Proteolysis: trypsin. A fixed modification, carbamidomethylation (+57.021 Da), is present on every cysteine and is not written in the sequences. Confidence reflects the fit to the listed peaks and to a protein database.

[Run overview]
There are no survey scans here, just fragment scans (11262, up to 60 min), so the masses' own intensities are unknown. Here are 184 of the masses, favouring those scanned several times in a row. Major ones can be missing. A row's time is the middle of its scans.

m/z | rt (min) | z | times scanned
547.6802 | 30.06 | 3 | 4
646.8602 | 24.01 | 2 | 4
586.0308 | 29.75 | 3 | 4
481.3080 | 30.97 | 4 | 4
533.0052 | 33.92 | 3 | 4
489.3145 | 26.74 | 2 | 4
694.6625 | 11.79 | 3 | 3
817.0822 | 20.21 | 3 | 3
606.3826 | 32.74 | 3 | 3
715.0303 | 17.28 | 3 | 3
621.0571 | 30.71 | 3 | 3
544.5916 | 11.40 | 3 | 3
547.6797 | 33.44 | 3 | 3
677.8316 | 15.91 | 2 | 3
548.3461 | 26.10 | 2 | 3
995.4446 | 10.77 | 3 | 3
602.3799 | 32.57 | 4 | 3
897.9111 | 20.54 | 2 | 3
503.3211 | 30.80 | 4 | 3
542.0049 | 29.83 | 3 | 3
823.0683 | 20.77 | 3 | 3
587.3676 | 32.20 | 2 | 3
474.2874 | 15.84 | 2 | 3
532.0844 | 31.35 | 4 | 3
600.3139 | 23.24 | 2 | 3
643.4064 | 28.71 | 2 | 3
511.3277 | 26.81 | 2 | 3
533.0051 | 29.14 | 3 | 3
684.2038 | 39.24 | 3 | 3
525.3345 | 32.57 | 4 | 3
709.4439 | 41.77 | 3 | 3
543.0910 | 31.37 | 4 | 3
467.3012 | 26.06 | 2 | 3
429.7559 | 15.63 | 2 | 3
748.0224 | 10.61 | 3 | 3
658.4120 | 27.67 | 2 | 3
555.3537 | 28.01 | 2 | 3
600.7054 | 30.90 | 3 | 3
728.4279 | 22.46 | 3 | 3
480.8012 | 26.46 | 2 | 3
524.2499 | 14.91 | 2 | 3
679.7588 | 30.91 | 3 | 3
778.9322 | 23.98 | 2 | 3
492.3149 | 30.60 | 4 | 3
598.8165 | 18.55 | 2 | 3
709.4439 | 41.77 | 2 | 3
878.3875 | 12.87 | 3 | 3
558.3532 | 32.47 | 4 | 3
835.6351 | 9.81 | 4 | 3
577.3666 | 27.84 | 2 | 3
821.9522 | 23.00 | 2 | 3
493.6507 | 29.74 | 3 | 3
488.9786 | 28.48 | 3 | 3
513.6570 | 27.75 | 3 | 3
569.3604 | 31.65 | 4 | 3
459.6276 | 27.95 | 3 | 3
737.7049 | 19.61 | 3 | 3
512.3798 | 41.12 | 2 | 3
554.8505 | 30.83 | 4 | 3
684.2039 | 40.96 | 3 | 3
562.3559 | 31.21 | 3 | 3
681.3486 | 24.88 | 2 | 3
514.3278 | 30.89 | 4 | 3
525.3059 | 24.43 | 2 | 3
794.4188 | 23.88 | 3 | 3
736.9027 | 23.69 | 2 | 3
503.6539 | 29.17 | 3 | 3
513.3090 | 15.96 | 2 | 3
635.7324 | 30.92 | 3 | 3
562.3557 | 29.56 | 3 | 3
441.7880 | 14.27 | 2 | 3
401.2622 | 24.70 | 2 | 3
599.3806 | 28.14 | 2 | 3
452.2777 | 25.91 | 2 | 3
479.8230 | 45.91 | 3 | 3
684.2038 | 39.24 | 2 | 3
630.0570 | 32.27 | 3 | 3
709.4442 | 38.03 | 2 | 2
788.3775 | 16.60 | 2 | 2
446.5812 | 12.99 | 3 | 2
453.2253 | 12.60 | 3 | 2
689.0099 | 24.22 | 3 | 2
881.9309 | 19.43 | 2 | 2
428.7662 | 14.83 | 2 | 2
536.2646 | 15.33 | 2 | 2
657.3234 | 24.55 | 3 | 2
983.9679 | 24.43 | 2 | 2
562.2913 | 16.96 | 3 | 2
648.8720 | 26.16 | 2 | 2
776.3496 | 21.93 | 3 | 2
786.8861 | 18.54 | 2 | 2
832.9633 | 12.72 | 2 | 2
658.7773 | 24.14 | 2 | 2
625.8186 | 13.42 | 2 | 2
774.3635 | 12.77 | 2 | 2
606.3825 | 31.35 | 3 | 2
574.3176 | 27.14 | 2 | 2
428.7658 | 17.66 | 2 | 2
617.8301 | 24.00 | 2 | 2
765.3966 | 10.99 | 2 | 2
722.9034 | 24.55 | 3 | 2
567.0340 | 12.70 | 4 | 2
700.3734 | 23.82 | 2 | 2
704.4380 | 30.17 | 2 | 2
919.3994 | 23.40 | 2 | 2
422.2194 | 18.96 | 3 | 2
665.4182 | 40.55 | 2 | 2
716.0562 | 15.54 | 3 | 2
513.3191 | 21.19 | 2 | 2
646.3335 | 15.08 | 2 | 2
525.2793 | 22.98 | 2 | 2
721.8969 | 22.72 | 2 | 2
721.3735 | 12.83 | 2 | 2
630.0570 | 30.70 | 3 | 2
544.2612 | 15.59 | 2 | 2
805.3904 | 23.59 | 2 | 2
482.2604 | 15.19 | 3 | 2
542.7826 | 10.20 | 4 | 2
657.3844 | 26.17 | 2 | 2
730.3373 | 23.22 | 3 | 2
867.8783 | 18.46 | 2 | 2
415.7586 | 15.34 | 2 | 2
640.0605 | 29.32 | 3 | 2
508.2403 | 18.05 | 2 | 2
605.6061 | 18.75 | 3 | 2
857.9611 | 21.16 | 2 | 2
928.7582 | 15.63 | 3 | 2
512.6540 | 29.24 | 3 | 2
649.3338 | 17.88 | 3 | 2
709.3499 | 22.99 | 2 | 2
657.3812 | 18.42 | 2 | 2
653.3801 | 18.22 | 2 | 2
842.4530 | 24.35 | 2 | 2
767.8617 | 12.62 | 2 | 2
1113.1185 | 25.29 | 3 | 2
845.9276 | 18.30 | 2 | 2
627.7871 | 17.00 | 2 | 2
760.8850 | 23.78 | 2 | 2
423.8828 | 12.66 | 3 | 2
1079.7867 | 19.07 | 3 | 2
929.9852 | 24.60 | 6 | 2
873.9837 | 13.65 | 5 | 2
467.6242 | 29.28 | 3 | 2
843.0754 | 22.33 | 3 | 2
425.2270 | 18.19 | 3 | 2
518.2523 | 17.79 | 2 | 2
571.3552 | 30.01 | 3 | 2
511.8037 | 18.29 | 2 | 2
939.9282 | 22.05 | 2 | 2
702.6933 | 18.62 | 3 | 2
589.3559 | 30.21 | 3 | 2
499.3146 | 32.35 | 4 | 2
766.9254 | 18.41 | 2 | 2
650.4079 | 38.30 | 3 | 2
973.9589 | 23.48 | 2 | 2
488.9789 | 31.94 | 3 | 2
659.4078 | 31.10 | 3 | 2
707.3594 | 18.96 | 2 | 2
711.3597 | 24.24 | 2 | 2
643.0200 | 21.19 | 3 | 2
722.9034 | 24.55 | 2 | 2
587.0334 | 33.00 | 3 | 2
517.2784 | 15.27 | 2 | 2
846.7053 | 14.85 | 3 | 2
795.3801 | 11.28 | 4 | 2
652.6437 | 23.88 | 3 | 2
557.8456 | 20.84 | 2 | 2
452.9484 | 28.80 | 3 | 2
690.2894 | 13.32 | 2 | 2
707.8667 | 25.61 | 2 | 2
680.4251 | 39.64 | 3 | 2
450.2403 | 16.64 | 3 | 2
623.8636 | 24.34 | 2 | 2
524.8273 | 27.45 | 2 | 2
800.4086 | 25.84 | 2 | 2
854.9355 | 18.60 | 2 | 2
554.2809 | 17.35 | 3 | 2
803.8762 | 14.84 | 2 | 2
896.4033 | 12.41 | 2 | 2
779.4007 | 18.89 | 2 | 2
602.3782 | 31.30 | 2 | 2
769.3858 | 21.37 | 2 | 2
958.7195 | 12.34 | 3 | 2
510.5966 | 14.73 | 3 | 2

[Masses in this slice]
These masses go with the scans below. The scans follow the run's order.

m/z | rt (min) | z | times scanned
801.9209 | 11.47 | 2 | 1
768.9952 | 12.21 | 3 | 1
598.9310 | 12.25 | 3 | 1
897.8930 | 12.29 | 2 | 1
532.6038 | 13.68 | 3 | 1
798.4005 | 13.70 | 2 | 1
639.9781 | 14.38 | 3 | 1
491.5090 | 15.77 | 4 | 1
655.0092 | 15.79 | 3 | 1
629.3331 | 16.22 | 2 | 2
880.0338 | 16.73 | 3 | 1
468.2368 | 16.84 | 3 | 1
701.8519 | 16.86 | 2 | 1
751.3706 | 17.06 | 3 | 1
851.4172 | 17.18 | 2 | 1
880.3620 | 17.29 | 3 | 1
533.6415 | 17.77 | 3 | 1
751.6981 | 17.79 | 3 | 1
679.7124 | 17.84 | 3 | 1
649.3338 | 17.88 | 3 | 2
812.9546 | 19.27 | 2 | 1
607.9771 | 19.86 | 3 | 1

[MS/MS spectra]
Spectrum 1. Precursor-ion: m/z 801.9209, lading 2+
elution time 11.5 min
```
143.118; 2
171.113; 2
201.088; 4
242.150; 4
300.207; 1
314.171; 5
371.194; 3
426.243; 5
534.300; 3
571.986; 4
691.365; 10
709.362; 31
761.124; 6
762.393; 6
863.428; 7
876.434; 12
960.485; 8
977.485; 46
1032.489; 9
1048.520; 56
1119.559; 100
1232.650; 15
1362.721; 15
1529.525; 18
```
Matches: {"AVAELAATNAGTEKEK": 0.99}
Fragment assignments: 691.37: y6; 762.39: y7; 876.43: y8; 977.49: y9; 1048.52: y10; 1119.56: y11; 1232.65: y12; 171.11: b2; 242.15: b3; 371.19: b4; 143.12: a2; 201.09: int(AE); 314.17: int(AEL)

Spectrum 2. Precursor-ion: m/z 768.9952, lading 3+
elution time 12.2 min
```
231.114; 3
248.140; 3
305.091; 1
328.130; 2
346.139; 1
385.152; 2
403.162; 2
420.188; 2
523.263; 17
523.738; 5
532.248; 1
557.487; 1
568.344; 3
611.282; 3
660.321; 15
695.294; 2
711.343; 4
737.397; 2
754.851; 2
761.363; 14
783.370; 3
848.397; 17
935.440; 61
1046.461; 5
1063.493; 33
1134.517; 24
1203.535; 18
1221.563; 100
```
Matches: {"QFSGCCGSSISAQSSTHGQYR": 0.99}
Fragment assignments: 523.26: y4; 660.32: y5; 761.36: y6; 848.40: y7; 935.44: y8; 1063.49: y9; 532.25: y9²⁺; 1134.52: y10; 1221.56: y11; 611.28: y11²⁺; 711.34: y13²⁺; 754.85: y14²⁺; 783.37: y15²⁺; 420.19: b4; 1046.46: y9-NH3; 523.74: y9-NH3²⁺; 346.14: b3-NH3; 403.16: b4-NH3; 248.14: a2; 305.09: int(SGC)

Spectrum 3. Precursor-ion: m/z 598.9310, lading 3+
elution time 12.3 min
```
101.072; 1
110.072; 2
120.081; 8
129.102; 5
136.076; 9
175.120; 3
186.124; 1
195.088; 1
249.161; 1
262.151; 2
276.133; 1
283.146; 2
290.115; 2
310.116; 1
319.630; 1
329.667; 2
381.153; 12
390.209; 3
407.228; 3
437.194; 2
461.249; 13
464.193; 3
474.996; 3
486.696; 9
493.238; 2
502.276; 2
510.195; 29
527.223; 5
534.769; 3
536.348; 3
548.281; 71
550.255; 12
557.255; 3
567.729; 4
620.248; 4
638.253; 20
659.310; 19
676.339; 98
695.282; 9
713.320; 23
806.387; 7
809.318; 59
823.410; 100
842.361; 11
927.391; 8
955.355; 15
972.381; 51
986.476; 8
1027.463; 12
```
Matches: {"HGDAEQGNYFQSAQSR": 0.99}
Fragment assignments: 175.12: y1; 262.15: y2; 390.21: y3; 461.25: y4; 548.28: y5; 676.34: y6; 823.41: y7; 986.48: y8; 195.09: b2; 310.12: b3; 381.15: b4; 510.20: b5; 638.25: b6; 319.63: b6²⁺; 695.28: b7; 809.32: b8; 972.38: b9; 486.70: b9²⁺; 659.31: y6-NH3; 329.67: y6-H2O²⁺; 806.39: y7-NH3; 620.25: b6-H2O; 955.36: b9-NH3; 276.13: int(FQ); 101.07: imm Q; 110.07: imm H; 120.08: imm F; 136.08: imm Y

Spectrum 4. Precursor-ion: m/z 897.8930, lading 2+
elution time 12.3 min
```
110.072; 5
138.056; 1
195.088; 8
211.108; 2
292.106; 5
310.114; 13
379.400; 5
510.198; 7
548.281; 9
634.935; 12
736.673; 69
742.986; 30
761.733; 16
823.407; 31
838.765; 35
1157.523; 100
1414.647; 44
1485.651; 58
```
Same neutral mass as scan 3, in a different charge state and at about the same time. Shared peaks include that scan's b2, b3, b5, y5 and y7.
Matches: {"HGDAEQGNYFQSAQSR": 0.90}
Fragment assignments: 548.28: y5; 823.41: y7; 1157.52: y10; 1414.65: y12; 1485.65: y13; 195.09: b2; 310.11: b3; 510.20: b5; 292.11: b3-H2O; 110.07: imm H

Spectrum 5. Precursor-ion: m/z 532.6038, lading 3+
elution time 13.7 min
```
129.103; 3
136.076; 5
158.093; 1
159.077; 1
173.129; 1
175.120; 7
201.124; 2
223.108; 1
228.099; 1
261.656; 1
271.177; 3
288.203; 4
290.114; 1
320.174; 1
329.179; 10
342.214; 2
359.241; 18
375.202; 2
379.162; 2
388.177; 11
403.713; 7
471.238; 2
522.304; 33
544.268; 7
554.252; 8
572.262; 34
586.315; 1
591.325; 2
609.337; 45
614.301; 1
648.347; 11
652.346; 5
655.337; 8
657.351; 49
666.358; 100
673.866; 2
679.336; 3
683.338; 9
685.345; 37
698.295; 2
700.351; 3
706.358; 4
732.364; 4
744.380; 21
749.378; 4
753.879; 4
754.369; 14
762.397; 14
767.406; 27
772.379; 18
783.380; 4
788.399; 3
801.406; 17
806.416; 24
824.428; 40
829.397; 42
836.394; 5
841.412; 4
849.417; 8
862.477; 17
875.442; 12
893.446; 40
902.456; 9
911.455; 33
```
Matches: {"ACRPSLSGTGSYAIR": 0.99}
Fragment assignments: 175.12: y1; 288.20: y2; 359.24: y3; 522.30: y4; 261.66: y4²⁺; 609.34: y5; 666.36: y6; 767.41: y7; 824.43: y8; 911.46: y9; 388.18: b3; 572.26: b5; 685.35: b6; 772.38: b7; 829.40: b8; 158.09: y1-NH3; 271.18: y2-NH3; 342.21: y3-NH3; 591.33: y5-H2O; 648.35: y6-H2O; 375.20: y7-H2O²⁺; 806.42: y8-H2O; 403.71: y8-H2O²⁺; 893.45: y9-H2O; 673.87: y13-H2O²⁺; 753.88: y14-H2O²⁺; 554.25: b5-H2O; 754.37: b7-H2O; 544.27: a5; 657.35: a6; 744.38: a7; 801.41: a8; 159.08: int(GT); 173.13: int(SL-CO); 201.12: int(SL); 379.16: int(GSYA); 136.08: imm Y

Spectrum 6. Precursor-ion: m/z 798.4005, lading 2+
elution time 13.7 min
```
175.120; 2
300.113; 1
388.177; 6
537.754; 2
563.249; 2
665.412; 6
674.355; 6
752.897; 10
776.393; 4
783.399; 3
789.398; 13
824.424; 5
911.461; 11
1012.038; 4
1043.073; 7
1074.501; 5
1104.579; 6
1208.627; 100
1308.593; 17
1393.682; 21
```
Same neutral mass as scan 5, in a different charge state and at about the same time. Recurring here: that scan's b3, y1, y8 and y9.
Matches: {"ACRPSLSGTGSYAIR": 0.90}
Fragment assignments: 175.12: y1; 824.42: y8; 911.46: y9; 1208.63: y12; 388.18: b3; 1074.50: b11; 537.75: b11²⁺; 1308.59: b13; 674.36: y13-NH3²⁺; 789.40: p-H2O²⁺

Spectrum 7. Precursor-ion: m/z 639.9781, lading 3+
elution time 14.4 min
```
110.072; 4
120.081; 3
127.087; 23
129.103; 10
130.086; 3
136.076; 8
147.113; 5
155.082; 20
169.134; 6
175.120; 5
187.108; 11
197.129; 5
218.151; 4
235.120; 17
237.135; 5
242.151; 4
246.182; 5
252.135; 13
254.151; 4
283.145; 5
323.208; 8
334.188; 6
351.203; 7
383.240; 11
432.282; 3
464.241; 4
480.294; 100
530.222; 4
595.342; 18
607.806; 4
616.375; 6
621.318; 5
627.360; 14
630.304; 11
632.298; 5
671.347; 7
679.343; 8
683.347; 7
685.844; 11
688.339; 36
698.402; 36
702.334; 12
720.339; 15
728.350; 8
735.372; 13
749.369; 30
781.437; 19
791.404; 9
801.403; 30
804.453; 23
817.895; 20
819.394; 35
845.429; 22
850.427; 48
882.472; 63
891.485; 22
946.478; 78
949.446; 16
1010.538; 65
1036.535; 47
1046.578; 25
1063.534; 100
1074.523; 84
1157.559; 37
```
Matches: {"GPPVGSTTM[+15.9949]GATM[+15.9949]AFPHVK": 0.99}
Fragment assignments: 147.11: y1; 246.18: y2; 383.24: y3; 480.29: y4; 627.36: y5; 698.40: y6; 845.43: y7; 946.48: y8; 155.08: b2; 252.14: b3; 351.20: b4; 129.10: y1-H2O; 130.09: y1-NH3; 781.44: y7-CH4SO; 1010.54: y10-CH4SO; 679.34: b8-H2O; 127.09: a2; 323.21: a4; 254.15: int(PVG); 334.19: int(PHV); 110.07: imm H; 120.08: imm F

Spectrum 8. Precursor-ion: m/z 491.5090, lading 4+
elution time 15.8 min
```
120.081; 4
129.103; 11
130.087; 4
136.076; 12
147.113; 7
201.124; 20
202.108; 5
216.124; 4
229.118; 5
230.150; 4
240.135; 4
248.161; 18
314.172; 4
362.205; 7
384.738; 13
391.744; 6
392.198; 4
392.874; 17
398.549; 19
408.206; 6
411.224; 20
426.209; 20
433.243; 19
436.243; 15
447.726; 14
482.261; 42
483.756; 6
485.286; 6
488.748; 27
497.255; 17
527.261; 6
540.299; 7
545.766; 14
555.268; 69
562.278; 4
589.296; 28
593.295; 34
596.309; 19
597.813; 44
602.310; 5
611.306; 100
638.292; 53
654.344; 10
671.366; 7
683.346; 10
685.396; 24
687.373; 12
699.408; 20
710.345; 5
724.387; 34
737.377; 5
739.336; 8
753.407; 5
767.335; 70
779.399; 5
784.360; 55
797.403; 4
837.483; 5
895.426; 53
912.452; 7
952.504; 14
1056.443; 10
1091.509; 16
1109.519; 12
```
Matches: {"QTGRPDEKVDLIEAYTK": 0.99}
Fragment assignments: 147.11: y1; 248.16: y2; 411.22: y3; 482.26: y4; 611.31: y5; 724.39: y6; 837.48: y7; 952.50: y8; 540.30: b5; 784.36: b7; 912.45: b8; 129.10: y1-H2O; 130.09: y1-NH3; 230.15: y2-H2O; 593.30: y5-H2O; 426.21: b4-NH3; 638.29: b6-NH3; 767.34: b7-NH3; 895.43: b8-NH3; 447.73: b8-H2O²⁺; 497.26: b9-H2O²⁺; 1109.52: b10-NH3; 555.27: b10-NH3²⁺; 201.12: int(DL-CO); 229.12: int(DL); 314.17: int(IEA); 136.08: imm Y

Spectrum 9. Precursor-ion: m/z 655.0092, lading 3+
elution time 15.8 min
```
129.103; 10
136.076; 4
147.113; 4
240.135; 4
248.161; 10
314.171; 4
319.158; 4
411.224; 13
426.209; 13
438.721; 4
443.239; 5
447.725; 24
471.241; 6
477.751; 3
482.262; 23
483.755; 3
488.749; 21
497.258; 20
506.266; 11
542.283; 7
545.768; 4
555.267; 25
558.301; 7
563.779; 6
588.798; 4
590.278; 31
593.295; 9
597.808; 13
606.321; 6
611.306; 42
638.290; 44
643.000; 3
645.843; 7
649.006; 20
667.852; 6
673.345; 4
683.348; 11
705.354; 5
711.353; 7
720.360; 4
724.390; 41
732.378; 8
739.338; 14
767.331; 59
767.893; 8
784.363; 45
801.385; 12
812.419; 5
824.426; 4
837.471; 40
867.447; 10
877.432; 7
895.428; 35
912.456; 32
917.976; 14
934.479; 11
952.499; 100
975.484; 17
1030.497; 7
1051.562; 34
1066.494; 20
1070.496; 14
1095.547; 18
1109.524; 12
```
Same neutral mass as scan 8, in a different charge state and at about the same time. Shared peaks include scan 8's y1, y2, y3, y4, y5, y6, y7 and y8.
Matches: {"QTGRPDEKVDLIEAYTK": 0.99}
Fragment assignments: 147.11: y1; 248.16: y2; 411.22: y3; 482.26: y4; 611.31: y5; 724.39: y6; 837.47: y7; 952.50: y8; 1051.56: y9; 917.98: y16²⁺; 443.24: b4; 784.36: b7; 912.46: b8; 506.27: b9²⁺; 563.78: b10²⁺; 129.10: y1-H2O; 593.30: y5-H2O; 934.48: y8-H2O; 426.21: b4-NH3; 638.29: b6-NH3; 319.16: b6-H2O²⁺; 767.33: b7-NH3; 895.43: b8-NH3; 447.73: b8-H2O²⁺; 497.26: b9-H2O²⁺; 1109.52: b10-NH3; 555.27: b10-NH3²⁺; 667.85: b12-H2O²⁺; 732.38: b13-H2O²⁺; 767.89: b14-H2O²⁺; 649.01: p-H2O³⁺; 314.17: int(IEA); 136.08: imm Y

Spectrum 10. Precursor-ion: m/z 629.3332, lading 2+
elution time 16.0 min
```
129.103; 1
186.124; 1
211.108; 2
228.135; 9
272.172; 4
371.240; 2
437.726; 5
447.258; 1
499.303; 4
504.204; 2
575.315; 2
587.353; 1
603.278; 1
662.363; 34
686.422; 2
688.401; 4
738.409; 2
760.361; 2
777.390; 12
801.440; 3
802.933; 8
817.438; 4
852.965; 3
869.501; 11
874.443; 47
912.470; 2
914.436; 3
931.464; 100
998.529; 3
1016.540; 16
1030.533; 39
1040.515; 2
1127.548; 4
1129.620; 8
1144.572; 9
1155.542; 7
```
Matches: {"INVGPDYQVPR": 0.99}
Fragment assignments: 272.17: y2; 371.24: y3; 499.30: y4; 662.36: y5; 777.39: y6; 874.44: y7; 437.73: y7²⁺; 931.46: y8; 1030.53: y9; 1144.57: y10; 228.14: b2; 760.36: y6-NH3; 914.44: y8-NH3; 1127.55: y10-NH3; 211.11: b2-NH3; 603.28: int(PDYQV)

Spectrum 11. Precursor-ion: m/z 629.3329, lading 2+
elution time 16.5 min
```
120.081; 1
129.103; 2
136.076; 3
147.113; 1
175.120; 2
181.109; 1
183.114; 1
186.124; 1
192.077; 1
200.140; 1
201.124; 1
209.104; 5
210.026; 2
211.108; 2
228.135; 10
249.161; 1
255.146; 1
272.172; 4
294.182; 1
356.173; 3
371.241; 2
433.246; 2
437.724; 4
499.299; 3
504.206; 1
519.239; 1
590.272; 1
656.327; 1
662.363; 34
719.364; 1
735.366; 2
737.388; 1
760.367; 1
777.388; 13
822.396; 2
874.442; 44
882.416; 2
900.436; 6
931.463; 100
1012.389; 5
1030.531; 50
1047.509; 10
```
Same precursor as scan 10. The peaks in common include that scan's y3, y4, y5, y6, y7, y7²⁺, y8 and y9.
Matches: {"INVGPDYQVPR": 0.99}
Fragment assignments: 175.12: y1; 272.17: y2; 371.24: y3; 499.30: y4; 662.36: y5; 777.39: y6; 874.44: y7; 437.72: y7²⁺; 931.46: y8; 1030.53: y9; 228.14: b2; 255.15: y2-NH3; 760.37: y6-NH3; 211.11: b2-NH3; 200.14: a2; 504.21: int(PDYQ); 136.08: imm Y

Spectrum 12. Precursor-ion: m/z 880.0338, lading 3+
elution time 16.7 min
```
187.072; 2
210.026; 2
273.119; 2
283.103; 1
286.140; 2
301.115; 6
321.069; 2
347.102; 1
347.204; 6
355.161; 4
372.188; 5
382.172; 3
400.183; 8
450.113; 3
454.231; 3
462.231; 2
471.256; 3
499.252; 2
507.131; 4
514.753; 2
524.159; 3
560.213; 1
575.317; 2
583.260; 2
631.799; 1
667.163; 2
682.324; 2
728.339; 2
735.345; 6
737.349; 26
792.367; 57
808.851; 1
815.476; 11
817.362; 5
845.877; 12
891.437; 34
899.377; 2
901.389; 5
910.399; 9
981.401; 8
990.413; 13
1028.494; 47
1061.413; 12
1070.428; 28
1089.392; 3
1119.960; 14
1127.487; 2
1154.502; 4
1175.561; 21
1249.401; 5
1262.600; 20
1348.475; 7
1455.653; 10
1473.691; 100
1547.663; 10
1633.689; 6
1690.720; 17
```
Matches: {"GGGEVVCCEGCPNSFHVGCLDTAR": 0.99}
Fragment assignments: 347.20: y3; 462.23: y4; 575.32: y5; 735.35: y6; 792.37: y7; 891.44: y8; 1028.49: y9; 514.75: y9²⁺; 1175.56: y10; 1262.60: y11; 631.80: y11²⁺; 1473.69: y13; 737.35: y13²⁺; 817.36: y14²⁺; 845.88: y15²⁺; 910.40: y16²⁺; 990.41: y17²⁺; 1070.43: y18²⁺; 1119.96: y19²⁺; 301.12: b4; 400.18: b5; 499.25: b6; 728.34: y13-H2O²⁺; 808.85: y14-NH3²⁺; 901.39: y16-H2O²⁺; 981.40: y17-H2O²⁺; 1061.41: y18-H2O²⁺; 283.10: b4-H2O; 382.17: b5-H2O; 273.12: a4; 372.19: a5; 471.26: a6; 187.07: int(GE); 286.14: int(GEV); 321.07: int(CC); 347.10: int(CEG); 450.11: int(CCE); 507.13: int(CCEG); 583.26: int(PNSFH)

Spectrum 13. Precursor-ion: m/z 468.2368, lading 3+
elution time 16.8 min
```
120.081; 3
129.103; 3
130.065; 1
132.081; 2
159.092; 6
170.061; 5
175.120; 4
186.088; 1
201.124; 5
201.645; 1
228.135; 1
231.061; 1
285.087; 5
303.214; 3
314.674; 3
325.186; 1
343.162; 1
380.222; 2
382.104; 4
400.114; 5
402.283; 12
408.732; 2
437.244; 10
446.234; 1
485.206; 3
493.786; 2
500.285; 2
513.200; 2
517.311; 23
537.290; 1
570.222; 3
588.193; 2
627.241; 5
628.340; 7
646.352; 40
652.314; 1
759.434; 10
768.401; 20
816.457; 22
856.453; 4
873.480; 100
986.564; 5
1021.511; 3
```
Matches: {"WDDIGGLEDVKR": 0.99}
Fragment assignments: 175.12: y1; 303.21: y2; 402.28: y3; 201.65: y3²⁺; 517.31: y4; 646.35: y5; 759.43: y6; 380.22: y6²⁺; 816.46: y7; 408.73: y7²⁺; 873.48: y8; 437.24: y8²⁺; 986.56: y9; 493.79: y9²⁺; 500.29: y4-NH3; 628.34: y5-H2O; 314.67: y5-H2O²⁺; 856.45: y8-NH3; 228.14: int(IGG); 231.06: int(DD); 343.16: int(DIGG); 159.09: imm W

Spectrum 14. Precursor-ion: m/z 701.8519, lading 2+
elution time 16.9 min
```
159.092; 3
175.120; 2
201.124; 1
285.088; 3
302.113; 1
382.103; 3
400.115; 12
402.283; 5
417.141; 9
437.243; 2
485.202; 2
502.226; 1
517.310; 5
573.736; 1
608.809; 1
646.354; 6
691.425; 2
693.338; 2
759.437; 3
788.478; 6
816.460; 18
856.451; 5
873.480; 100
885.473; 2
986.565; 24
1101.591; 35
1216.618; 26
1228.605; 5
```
Same neutral mass as scan 13, in a different charge state and at about the same time. The peaks in common include scan 13's y3, y4, y5, y6, y7, y8, y8²⁺ and y9.
Matches: {"WDDIGGLEDVKR": 0.99}
Fragment assignments: 175.12: y1; 402.28: y3; 517.31: y4; 646.35: y5; 759.44: y6; 816.46: y7; 873.48: y8; 437.24: y8²⁺; 986.57: y9; 1101.59: y10; 1216.62: y11; 608.81: y11²⁺; 302.11: b2; 417.14: b3; 856.45: y8-NH3; 693.34: p-NH3²⁺; 159.09: imm W

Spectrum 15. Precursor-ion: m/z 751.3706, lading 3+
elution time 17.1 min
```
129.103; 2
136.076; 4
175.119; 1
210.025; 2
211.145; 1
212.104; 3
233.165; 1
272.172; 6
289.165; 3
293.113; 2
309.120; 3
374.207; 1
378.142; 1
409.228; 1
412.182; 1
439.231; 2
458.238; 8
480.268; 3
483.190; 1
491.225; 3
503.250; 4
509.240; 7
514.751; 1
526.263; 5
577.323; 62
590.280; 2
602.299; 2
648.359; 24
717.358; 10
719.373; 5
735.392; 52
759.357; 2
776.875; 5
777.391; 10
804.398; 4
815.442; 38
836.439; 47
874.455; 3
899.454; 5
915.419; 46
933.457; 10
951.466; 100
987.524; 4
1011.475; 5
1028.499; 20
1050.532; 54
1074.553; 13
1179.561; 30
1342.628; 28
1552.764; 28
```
Matches: {"SSPNGGLSPLYEVDTSAPAHPR": 0.99}
Fragment assignments: 175.12: y1; 272.17: y2; 409.23: y3; 480.27: y4; 577.32: y5; 289.17: y5²⁺; 648.36: y6; 735.39: y7; 836.44: y8; 951.47: y9; 1050.53: y10; 1179.56: y11; 1342.63: y12; 1552.76: y14; 933.46: y9-H2O; 483.19: b6-NH3; 211.15: int(PL); 212.10: int(PN); 293.11: int(YE); 374.21: int(PLY); 439.23: int(PNGGL); 503.25: int(PLYE); 526.26: int(PNGGLS); 136.08: imm Y

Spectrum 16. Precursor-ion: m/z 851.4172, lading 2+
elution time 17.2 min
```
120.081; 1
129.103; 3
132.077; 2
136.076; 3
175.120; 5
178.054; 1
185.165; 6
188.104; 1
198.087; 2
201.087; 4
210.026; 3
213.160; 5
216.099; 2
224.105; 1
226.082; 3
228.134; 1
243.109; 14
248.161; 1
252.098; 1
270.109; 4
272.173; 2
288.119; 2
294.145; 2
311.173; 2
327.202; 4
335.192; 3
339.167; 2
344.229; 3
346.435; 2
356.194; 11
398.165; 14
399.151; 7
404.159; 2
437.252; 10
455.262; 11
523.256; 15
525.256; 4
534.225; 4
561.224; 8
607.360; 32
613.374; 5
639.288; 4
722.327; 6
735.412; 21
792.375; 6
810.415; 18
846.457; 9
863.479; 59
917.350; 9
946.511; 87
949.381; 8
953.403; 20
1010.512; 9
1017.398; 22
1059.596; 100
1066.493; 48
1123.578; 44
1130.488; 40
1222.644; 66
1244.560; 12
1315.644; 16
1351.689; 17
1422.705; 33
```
Matches: {"QSAEYLM[+15.9949]QQGLYVR": 0.99}
Fragment assignments: 175.12: y1; 437.25: y3; 607.36: y5; 735.41: y6; 863.48: y7; 1010.51: y8; 216.10: b2; 846.46: y7-NH3; 946.51: y8-CH4SO; 1059.60: y9-CH4SO; 198.09: b2-H2O; 270.11: b3-NH3; 398.17: b4-H2O; 399.15: b4-NH3; 188.10: a2; 288.12: int(SAE); 404.16: int(M[+15.9949]QQ); 136.08: imm Y

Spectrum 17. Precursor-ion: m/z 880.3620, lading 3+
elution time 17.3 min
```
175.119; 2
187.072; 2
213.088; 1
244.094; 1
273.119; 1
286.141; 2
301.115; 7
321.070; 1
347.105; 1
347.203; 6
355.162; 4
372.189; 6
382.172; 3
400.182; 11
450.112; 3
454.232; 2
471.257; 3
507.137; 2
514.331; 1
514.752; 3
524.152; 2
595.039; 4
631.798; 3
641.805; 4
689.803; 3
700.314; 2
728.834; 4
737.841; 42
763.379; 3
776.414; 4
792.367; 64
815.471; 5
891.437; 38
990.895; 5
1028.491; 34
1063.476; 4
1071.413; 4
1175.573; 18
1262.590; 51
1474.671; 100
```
Against scan 12, the neutral mass is about 0.98 Da heavier. Shared peaks include scan 12's y3, y7, y8, y9, y9²⁺, y10, y11 and y11²⁺. Shifted by that mass, divided by the ion's charge: that scan's y13 to 1474.67, y13²⁺ to 737.84, y17²⁺ to 990.90.
Matches: {"GGGEVVCCEGCPN[+0.9840]SFHVGCLDTAR": 0.90}
Fragment assignments: 175.12: y1; 347.20: y3; 792.37: y7; 891.44: y8; 1028.49: y9; 514.75: y9²⁺; 1175.57: y10; 1262.59: y11; 631.80: y11²⁺; 1474.67: y13; 737.84: y13²⁺; 990.90: y17²⁺; 301.12: b4; 400.18: b5; 728.83: y13-H2O²⁺; 382.17: b5-H2O; 273.12: a4; 372.19: a5; 187.07: int(GE); 213.09: int(PN[+0.9840]); 244.09: int(GGE); 286.14: int(GEV); 321.07: int(CC); 347.11: int(CEG); 450.11: int(CCE)

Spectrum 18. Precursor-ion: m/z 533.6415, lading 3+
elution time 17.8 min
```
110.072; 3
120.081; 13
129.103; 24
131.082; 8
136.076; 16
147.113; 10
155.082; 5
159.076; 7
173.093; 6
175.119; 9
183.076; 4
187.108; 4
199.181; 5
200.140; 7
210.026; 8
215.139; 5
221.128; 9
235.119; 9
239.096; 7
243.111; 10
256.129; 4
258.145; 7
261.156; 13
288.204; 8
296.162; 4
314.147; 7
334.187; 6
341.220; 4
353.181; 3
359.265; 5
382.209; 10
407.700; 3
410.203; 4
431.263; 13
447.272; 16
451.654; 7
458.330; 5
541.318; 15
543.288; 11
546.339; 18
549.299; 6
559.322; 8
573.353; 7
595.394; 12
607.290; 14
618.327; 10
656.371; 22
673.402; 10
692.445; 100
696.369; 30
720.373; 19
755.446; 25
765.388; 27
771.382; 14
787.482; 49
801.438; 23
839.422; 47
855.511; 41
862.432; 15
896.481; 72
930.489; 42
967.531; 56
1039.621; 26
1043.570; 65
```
Matches: {"SAVVAKLEELQAVGGK": 0.99}
Fragment assignments: 147.11: y1; 261.16: y3; 131.08: y3²⁺; 431.26: y5; 559.32: y6; 801.44: y8; 930.49: y9; 1043.57: y10; 159.08: b2; 258.15: b3; 129.10: y1-H2O; 187.11: y2-NH3
Apparently also in the isolation window: EALGGQALYPHVLVK [z=3] - 359.27: y3; 595.39: y5; 692.45: y6; 855.51: y7

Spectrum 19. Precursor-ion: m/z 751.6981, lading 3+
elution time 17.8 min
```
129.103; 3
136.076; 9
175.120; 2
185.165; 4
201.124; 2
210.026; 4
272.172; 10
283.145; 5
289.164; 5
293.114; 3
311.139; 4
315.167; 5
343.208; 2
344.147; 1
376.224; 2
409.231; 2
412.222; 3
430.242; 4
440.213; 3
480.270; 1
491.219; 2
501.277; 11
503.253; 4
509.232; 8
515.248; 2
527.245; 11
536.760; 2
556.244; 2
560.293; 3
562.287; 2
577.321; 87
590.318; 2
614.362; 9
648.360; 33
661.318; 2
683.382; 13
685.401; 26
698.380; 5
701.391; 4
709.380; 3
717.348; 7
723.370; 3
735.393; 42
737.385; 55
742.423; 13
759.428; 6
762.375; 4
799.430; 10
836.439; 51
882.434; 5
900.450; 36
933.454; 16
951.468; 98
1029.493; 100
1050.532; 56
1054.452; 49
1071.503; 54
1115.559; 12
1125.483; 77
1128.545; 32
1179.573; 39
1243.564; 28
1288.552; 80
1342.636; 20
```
Compared with scan 15, this peptide measures about 0.98 Da heavier. Shared peaks include that scan's y5²⁺, y6, y7, y8, y9, y10, y11 and y12.
Matches: {"SSPN[+0.9840]GGLSPLYEVDTSAPAHPR": 0.90}
Fragment assignments: 175.12: y1; 272.17: y2; 409.23: y3; 480.27: y4; 577.32: y5; 289.16: y5²⁺; 648.36: y6; 735.39: y7; 836.44: y8; 951.47: y9; 1050.53: y10; 1179.57: y11; 1342.64: y12; 560.29: y5-NH3; 933.45: y9-H2O; 315.17: int(GGLS); 344.15: int(EVD); 440.21: int(PN[+0.9840]GGL); 503.25: int(PLYE); 527.25: int(PN[+0.9840]GGLS); 717.35: int(PLYEVD); 136.08: imm Y

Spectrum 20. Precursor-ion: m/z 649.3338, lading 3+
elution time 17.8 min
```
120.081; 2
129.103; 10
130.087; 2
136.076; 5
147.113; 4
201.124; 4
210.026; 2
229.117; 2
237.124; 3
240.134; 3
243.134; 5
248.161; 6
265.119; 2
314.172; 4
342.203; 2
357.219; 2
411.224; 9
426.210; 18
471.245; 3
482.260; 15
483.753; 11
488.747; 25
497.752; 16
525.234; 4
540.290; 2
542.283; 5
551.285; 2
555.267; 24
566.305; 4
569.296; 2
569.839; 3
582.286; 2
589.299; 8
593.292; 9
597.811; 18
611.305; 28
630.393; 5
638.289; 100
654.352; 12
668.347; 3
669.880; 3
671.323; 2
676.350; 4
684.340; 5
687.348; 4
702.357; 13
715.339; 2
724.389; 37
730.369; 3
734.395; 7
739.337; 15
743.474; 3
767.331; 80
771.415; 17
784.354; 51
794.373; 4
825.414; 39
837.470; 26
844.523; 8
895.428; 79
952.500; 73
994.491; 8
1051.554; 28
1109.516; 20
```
Against scan 9, this peptide measures about 17.03 Da lighter. Recurring here: scan 9's y1, y2, y3, y4, y5, y6, y7 and y8. Moved by the same mass, divided by the ion's charge: scan 9's b4 to 426.21, b7 to 767.33, b8 to 895.43, b9²⁺ to 497.75, b10²⁺ to 555.27.
Matches: {"[-17.0265]-QTGRPDEKVDLIEAYTK": 0.99}
Fragment assignments: 147.11: y1; 248.16: y2; 411.22: y3; 482.26: y4; 611.31: y5; 724.39: y6; 837.47: y7; 952.50: y8; 426.21: b4; 638.29: b6; 767.33: b7; 895.43: b8; 994.49: b9; 497.75: b9²⁺; 1109.52: b10; 555.27: b10²⁺; 668.35: b12²⁺; 129.10: y1-H2O; 130.09: y1-NH3; 593.29: y5-H2O; 488.75: b9-H2O²⁺; 739.34: a7; 201.12: int(DL-CO); 229.12: int(DL); 237.12: int(YT-CO); 243.13: int(IE); 265.12: int(YT); 314.17: int(IEA); 342.20: int(DLI); 471.25: int(DLIE); 569.30: int(PDEKV); 136.08: imm Y

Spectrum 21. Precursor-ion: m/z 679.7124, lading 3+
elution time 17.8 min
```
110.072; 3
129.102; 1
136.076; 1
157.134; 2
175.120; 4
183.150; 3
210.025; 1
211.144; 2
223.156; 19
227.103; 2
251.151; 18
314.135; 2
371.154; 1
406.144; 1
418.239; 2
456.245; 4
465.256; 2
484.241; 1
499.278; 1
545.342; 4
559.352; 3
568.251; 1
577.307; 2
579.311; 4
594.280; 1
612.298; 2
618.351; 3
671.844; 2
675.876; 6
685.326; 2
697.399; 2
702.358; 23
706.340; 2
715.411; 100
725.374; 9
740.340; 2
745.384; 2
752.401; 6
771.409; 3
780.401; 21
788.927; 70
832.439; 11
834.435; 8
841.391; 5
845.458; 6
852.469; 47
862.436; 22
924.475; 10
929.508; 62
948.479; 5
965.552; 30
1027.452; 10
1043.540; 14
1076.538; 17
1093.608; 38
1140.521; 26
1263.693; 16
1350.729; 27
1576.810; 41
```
Matches: {"HLPLPESGIQLHPSLSGVR": 0.99}
Fragment assignments: 175.12: y1; 418.24: y4; 618.35: y6; 715.41: y7; 852.47: y8; 965.55: y9; 1093.61: y10; 1263.69: y12; 1350.73: y13; 675.88: y13²⁺; 788.93: y15²⁺; 845.46: y16²⁺; 251.15: b2; 697.40: y7-H2O; 780.40: y15-NH3²⁺; 745.38: b14-NH3²⁺; 223.16: a2; 183.15: int(LP-CO); 211.14: int(LP); 227.10: int(PE); 314.14: int(PES); 371.15: int(PESG); 484.24: int(PESGI); 612.30: int(PESGIQ); 110.07: imm H

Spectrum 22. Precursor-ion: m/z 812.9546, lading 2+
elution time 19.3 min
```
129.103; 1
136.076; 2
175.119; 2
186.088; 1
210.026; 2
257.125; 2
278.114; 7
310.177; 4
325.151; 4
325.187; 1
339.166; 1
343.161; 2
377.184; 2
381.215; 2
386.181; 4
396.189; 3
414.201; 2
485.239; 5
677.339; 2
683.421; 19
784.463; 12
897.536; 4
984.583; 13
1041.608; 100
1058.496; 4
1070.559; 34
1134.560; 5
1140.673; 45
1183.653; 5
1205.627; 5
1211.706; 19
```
Matches: {"EVNAAVGSLTPVQALR": 0.99}
Fragment assignments: 175.12: y1; 683.42: y6; 784.46: y7; 897.54: y8; 984.58: y9; 1041.61: y10; 1140.67: y11; 1211.71: y12; 343.16: b3; 414.20: b4; 485.24: b5; 325.15: b3-H2O; 396.19: b4-H2O; 186.09: int(NA); 257.13: int(NAA); 325.19: int(PVQ)

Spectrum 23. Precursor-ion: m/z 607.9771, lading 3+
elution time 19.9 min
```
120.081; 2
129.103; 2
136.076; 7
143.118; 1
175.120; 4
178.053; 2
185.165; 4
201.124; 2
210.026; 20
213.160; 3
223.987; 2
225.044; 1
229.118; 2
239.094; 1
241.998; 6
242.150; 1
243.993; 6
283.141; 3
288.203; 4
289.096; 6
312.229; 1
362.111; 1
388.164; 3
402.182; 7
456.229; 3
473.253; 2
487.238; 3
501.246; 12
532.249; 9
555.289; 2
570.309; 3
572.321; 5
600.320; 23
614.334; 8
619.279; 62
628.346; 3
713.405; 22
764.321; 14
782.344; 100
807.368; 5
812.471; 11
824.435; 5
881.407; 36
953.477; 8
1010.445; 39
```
Matches: {"VIVCGALVEVYSNNER": 0.99}
Fragment assignments: 175.12: y1; 532.25: y4; 619.28: y5; 782.34: y6; 881.41: y7; 1010.45: y8; 213.16: b2; 312.23: b3; 600.32: b6; 713.41: b7; 812.47: b8; 185.17: a2; 572.32: a6; 201.12: int(VE-CO); 229.12: int(VE); 242.15: int(GAL); 289.10: int(CGA); 388.16: int(VCGA); 402.18: int(CGAL); 136.08: imm Y

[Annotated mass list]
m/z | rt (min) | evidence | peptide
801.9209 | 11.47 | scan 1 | AVAELAATNAGTEKEK
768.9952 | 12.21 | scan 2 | QFSGCCGSSISAQSSTHGQYR
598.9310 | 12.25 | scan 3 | HGDAEQGNYFQSAQSR
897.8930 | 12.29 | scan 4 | HGDAEQGNYFQSAQSR
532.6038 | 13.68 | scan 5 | ACRPSLSGTGSYAIR
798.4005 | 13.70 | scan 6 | ACRPSLSGTGSYAIR
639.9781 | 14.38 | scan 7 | GPPVGSTTM[+15.9949]GATM[+15.9949]AFPHVK
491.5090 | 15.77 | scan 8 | QTGRPDEKVDLIEAYTK
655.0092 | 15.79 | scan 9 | QTGRPDEKVDLIEAYTK
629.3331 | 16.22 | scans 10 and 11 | INVGPDYQVPR
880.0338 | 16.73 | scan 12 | GGGEVVCCEGCPNSFHVGCLDTAR
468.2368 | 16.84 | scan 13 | WDDIGGLEDVKR
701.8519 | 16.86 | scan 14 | WDDIGGLEDVKR
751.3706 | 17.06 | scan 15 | SSPNGGLSPLYEVDTSAPAHPR
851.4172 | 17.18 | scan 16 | QSAEYLM[+15.9949]QQGLYVR
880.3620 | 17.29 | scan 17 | GGGEVVCCEGCPN[+0.9840]SFHVGCLDTAR
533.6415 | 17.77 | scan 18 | SAVVAKLEELQAVGGK
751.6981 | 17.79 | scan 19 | SSPN[+0.9840]GGLSPLYEVDTSAPAHPR
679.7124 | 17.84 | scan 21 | HLPLPESGIQLHPSLSGVR
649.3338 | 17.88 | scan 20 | [-17.0265]-QTGRPDEKVDLIEAYTK
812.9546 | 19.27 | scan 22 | EVNAAVGSLTPVQALR
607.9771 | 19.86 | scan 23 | VIVCGALVEVYSNNER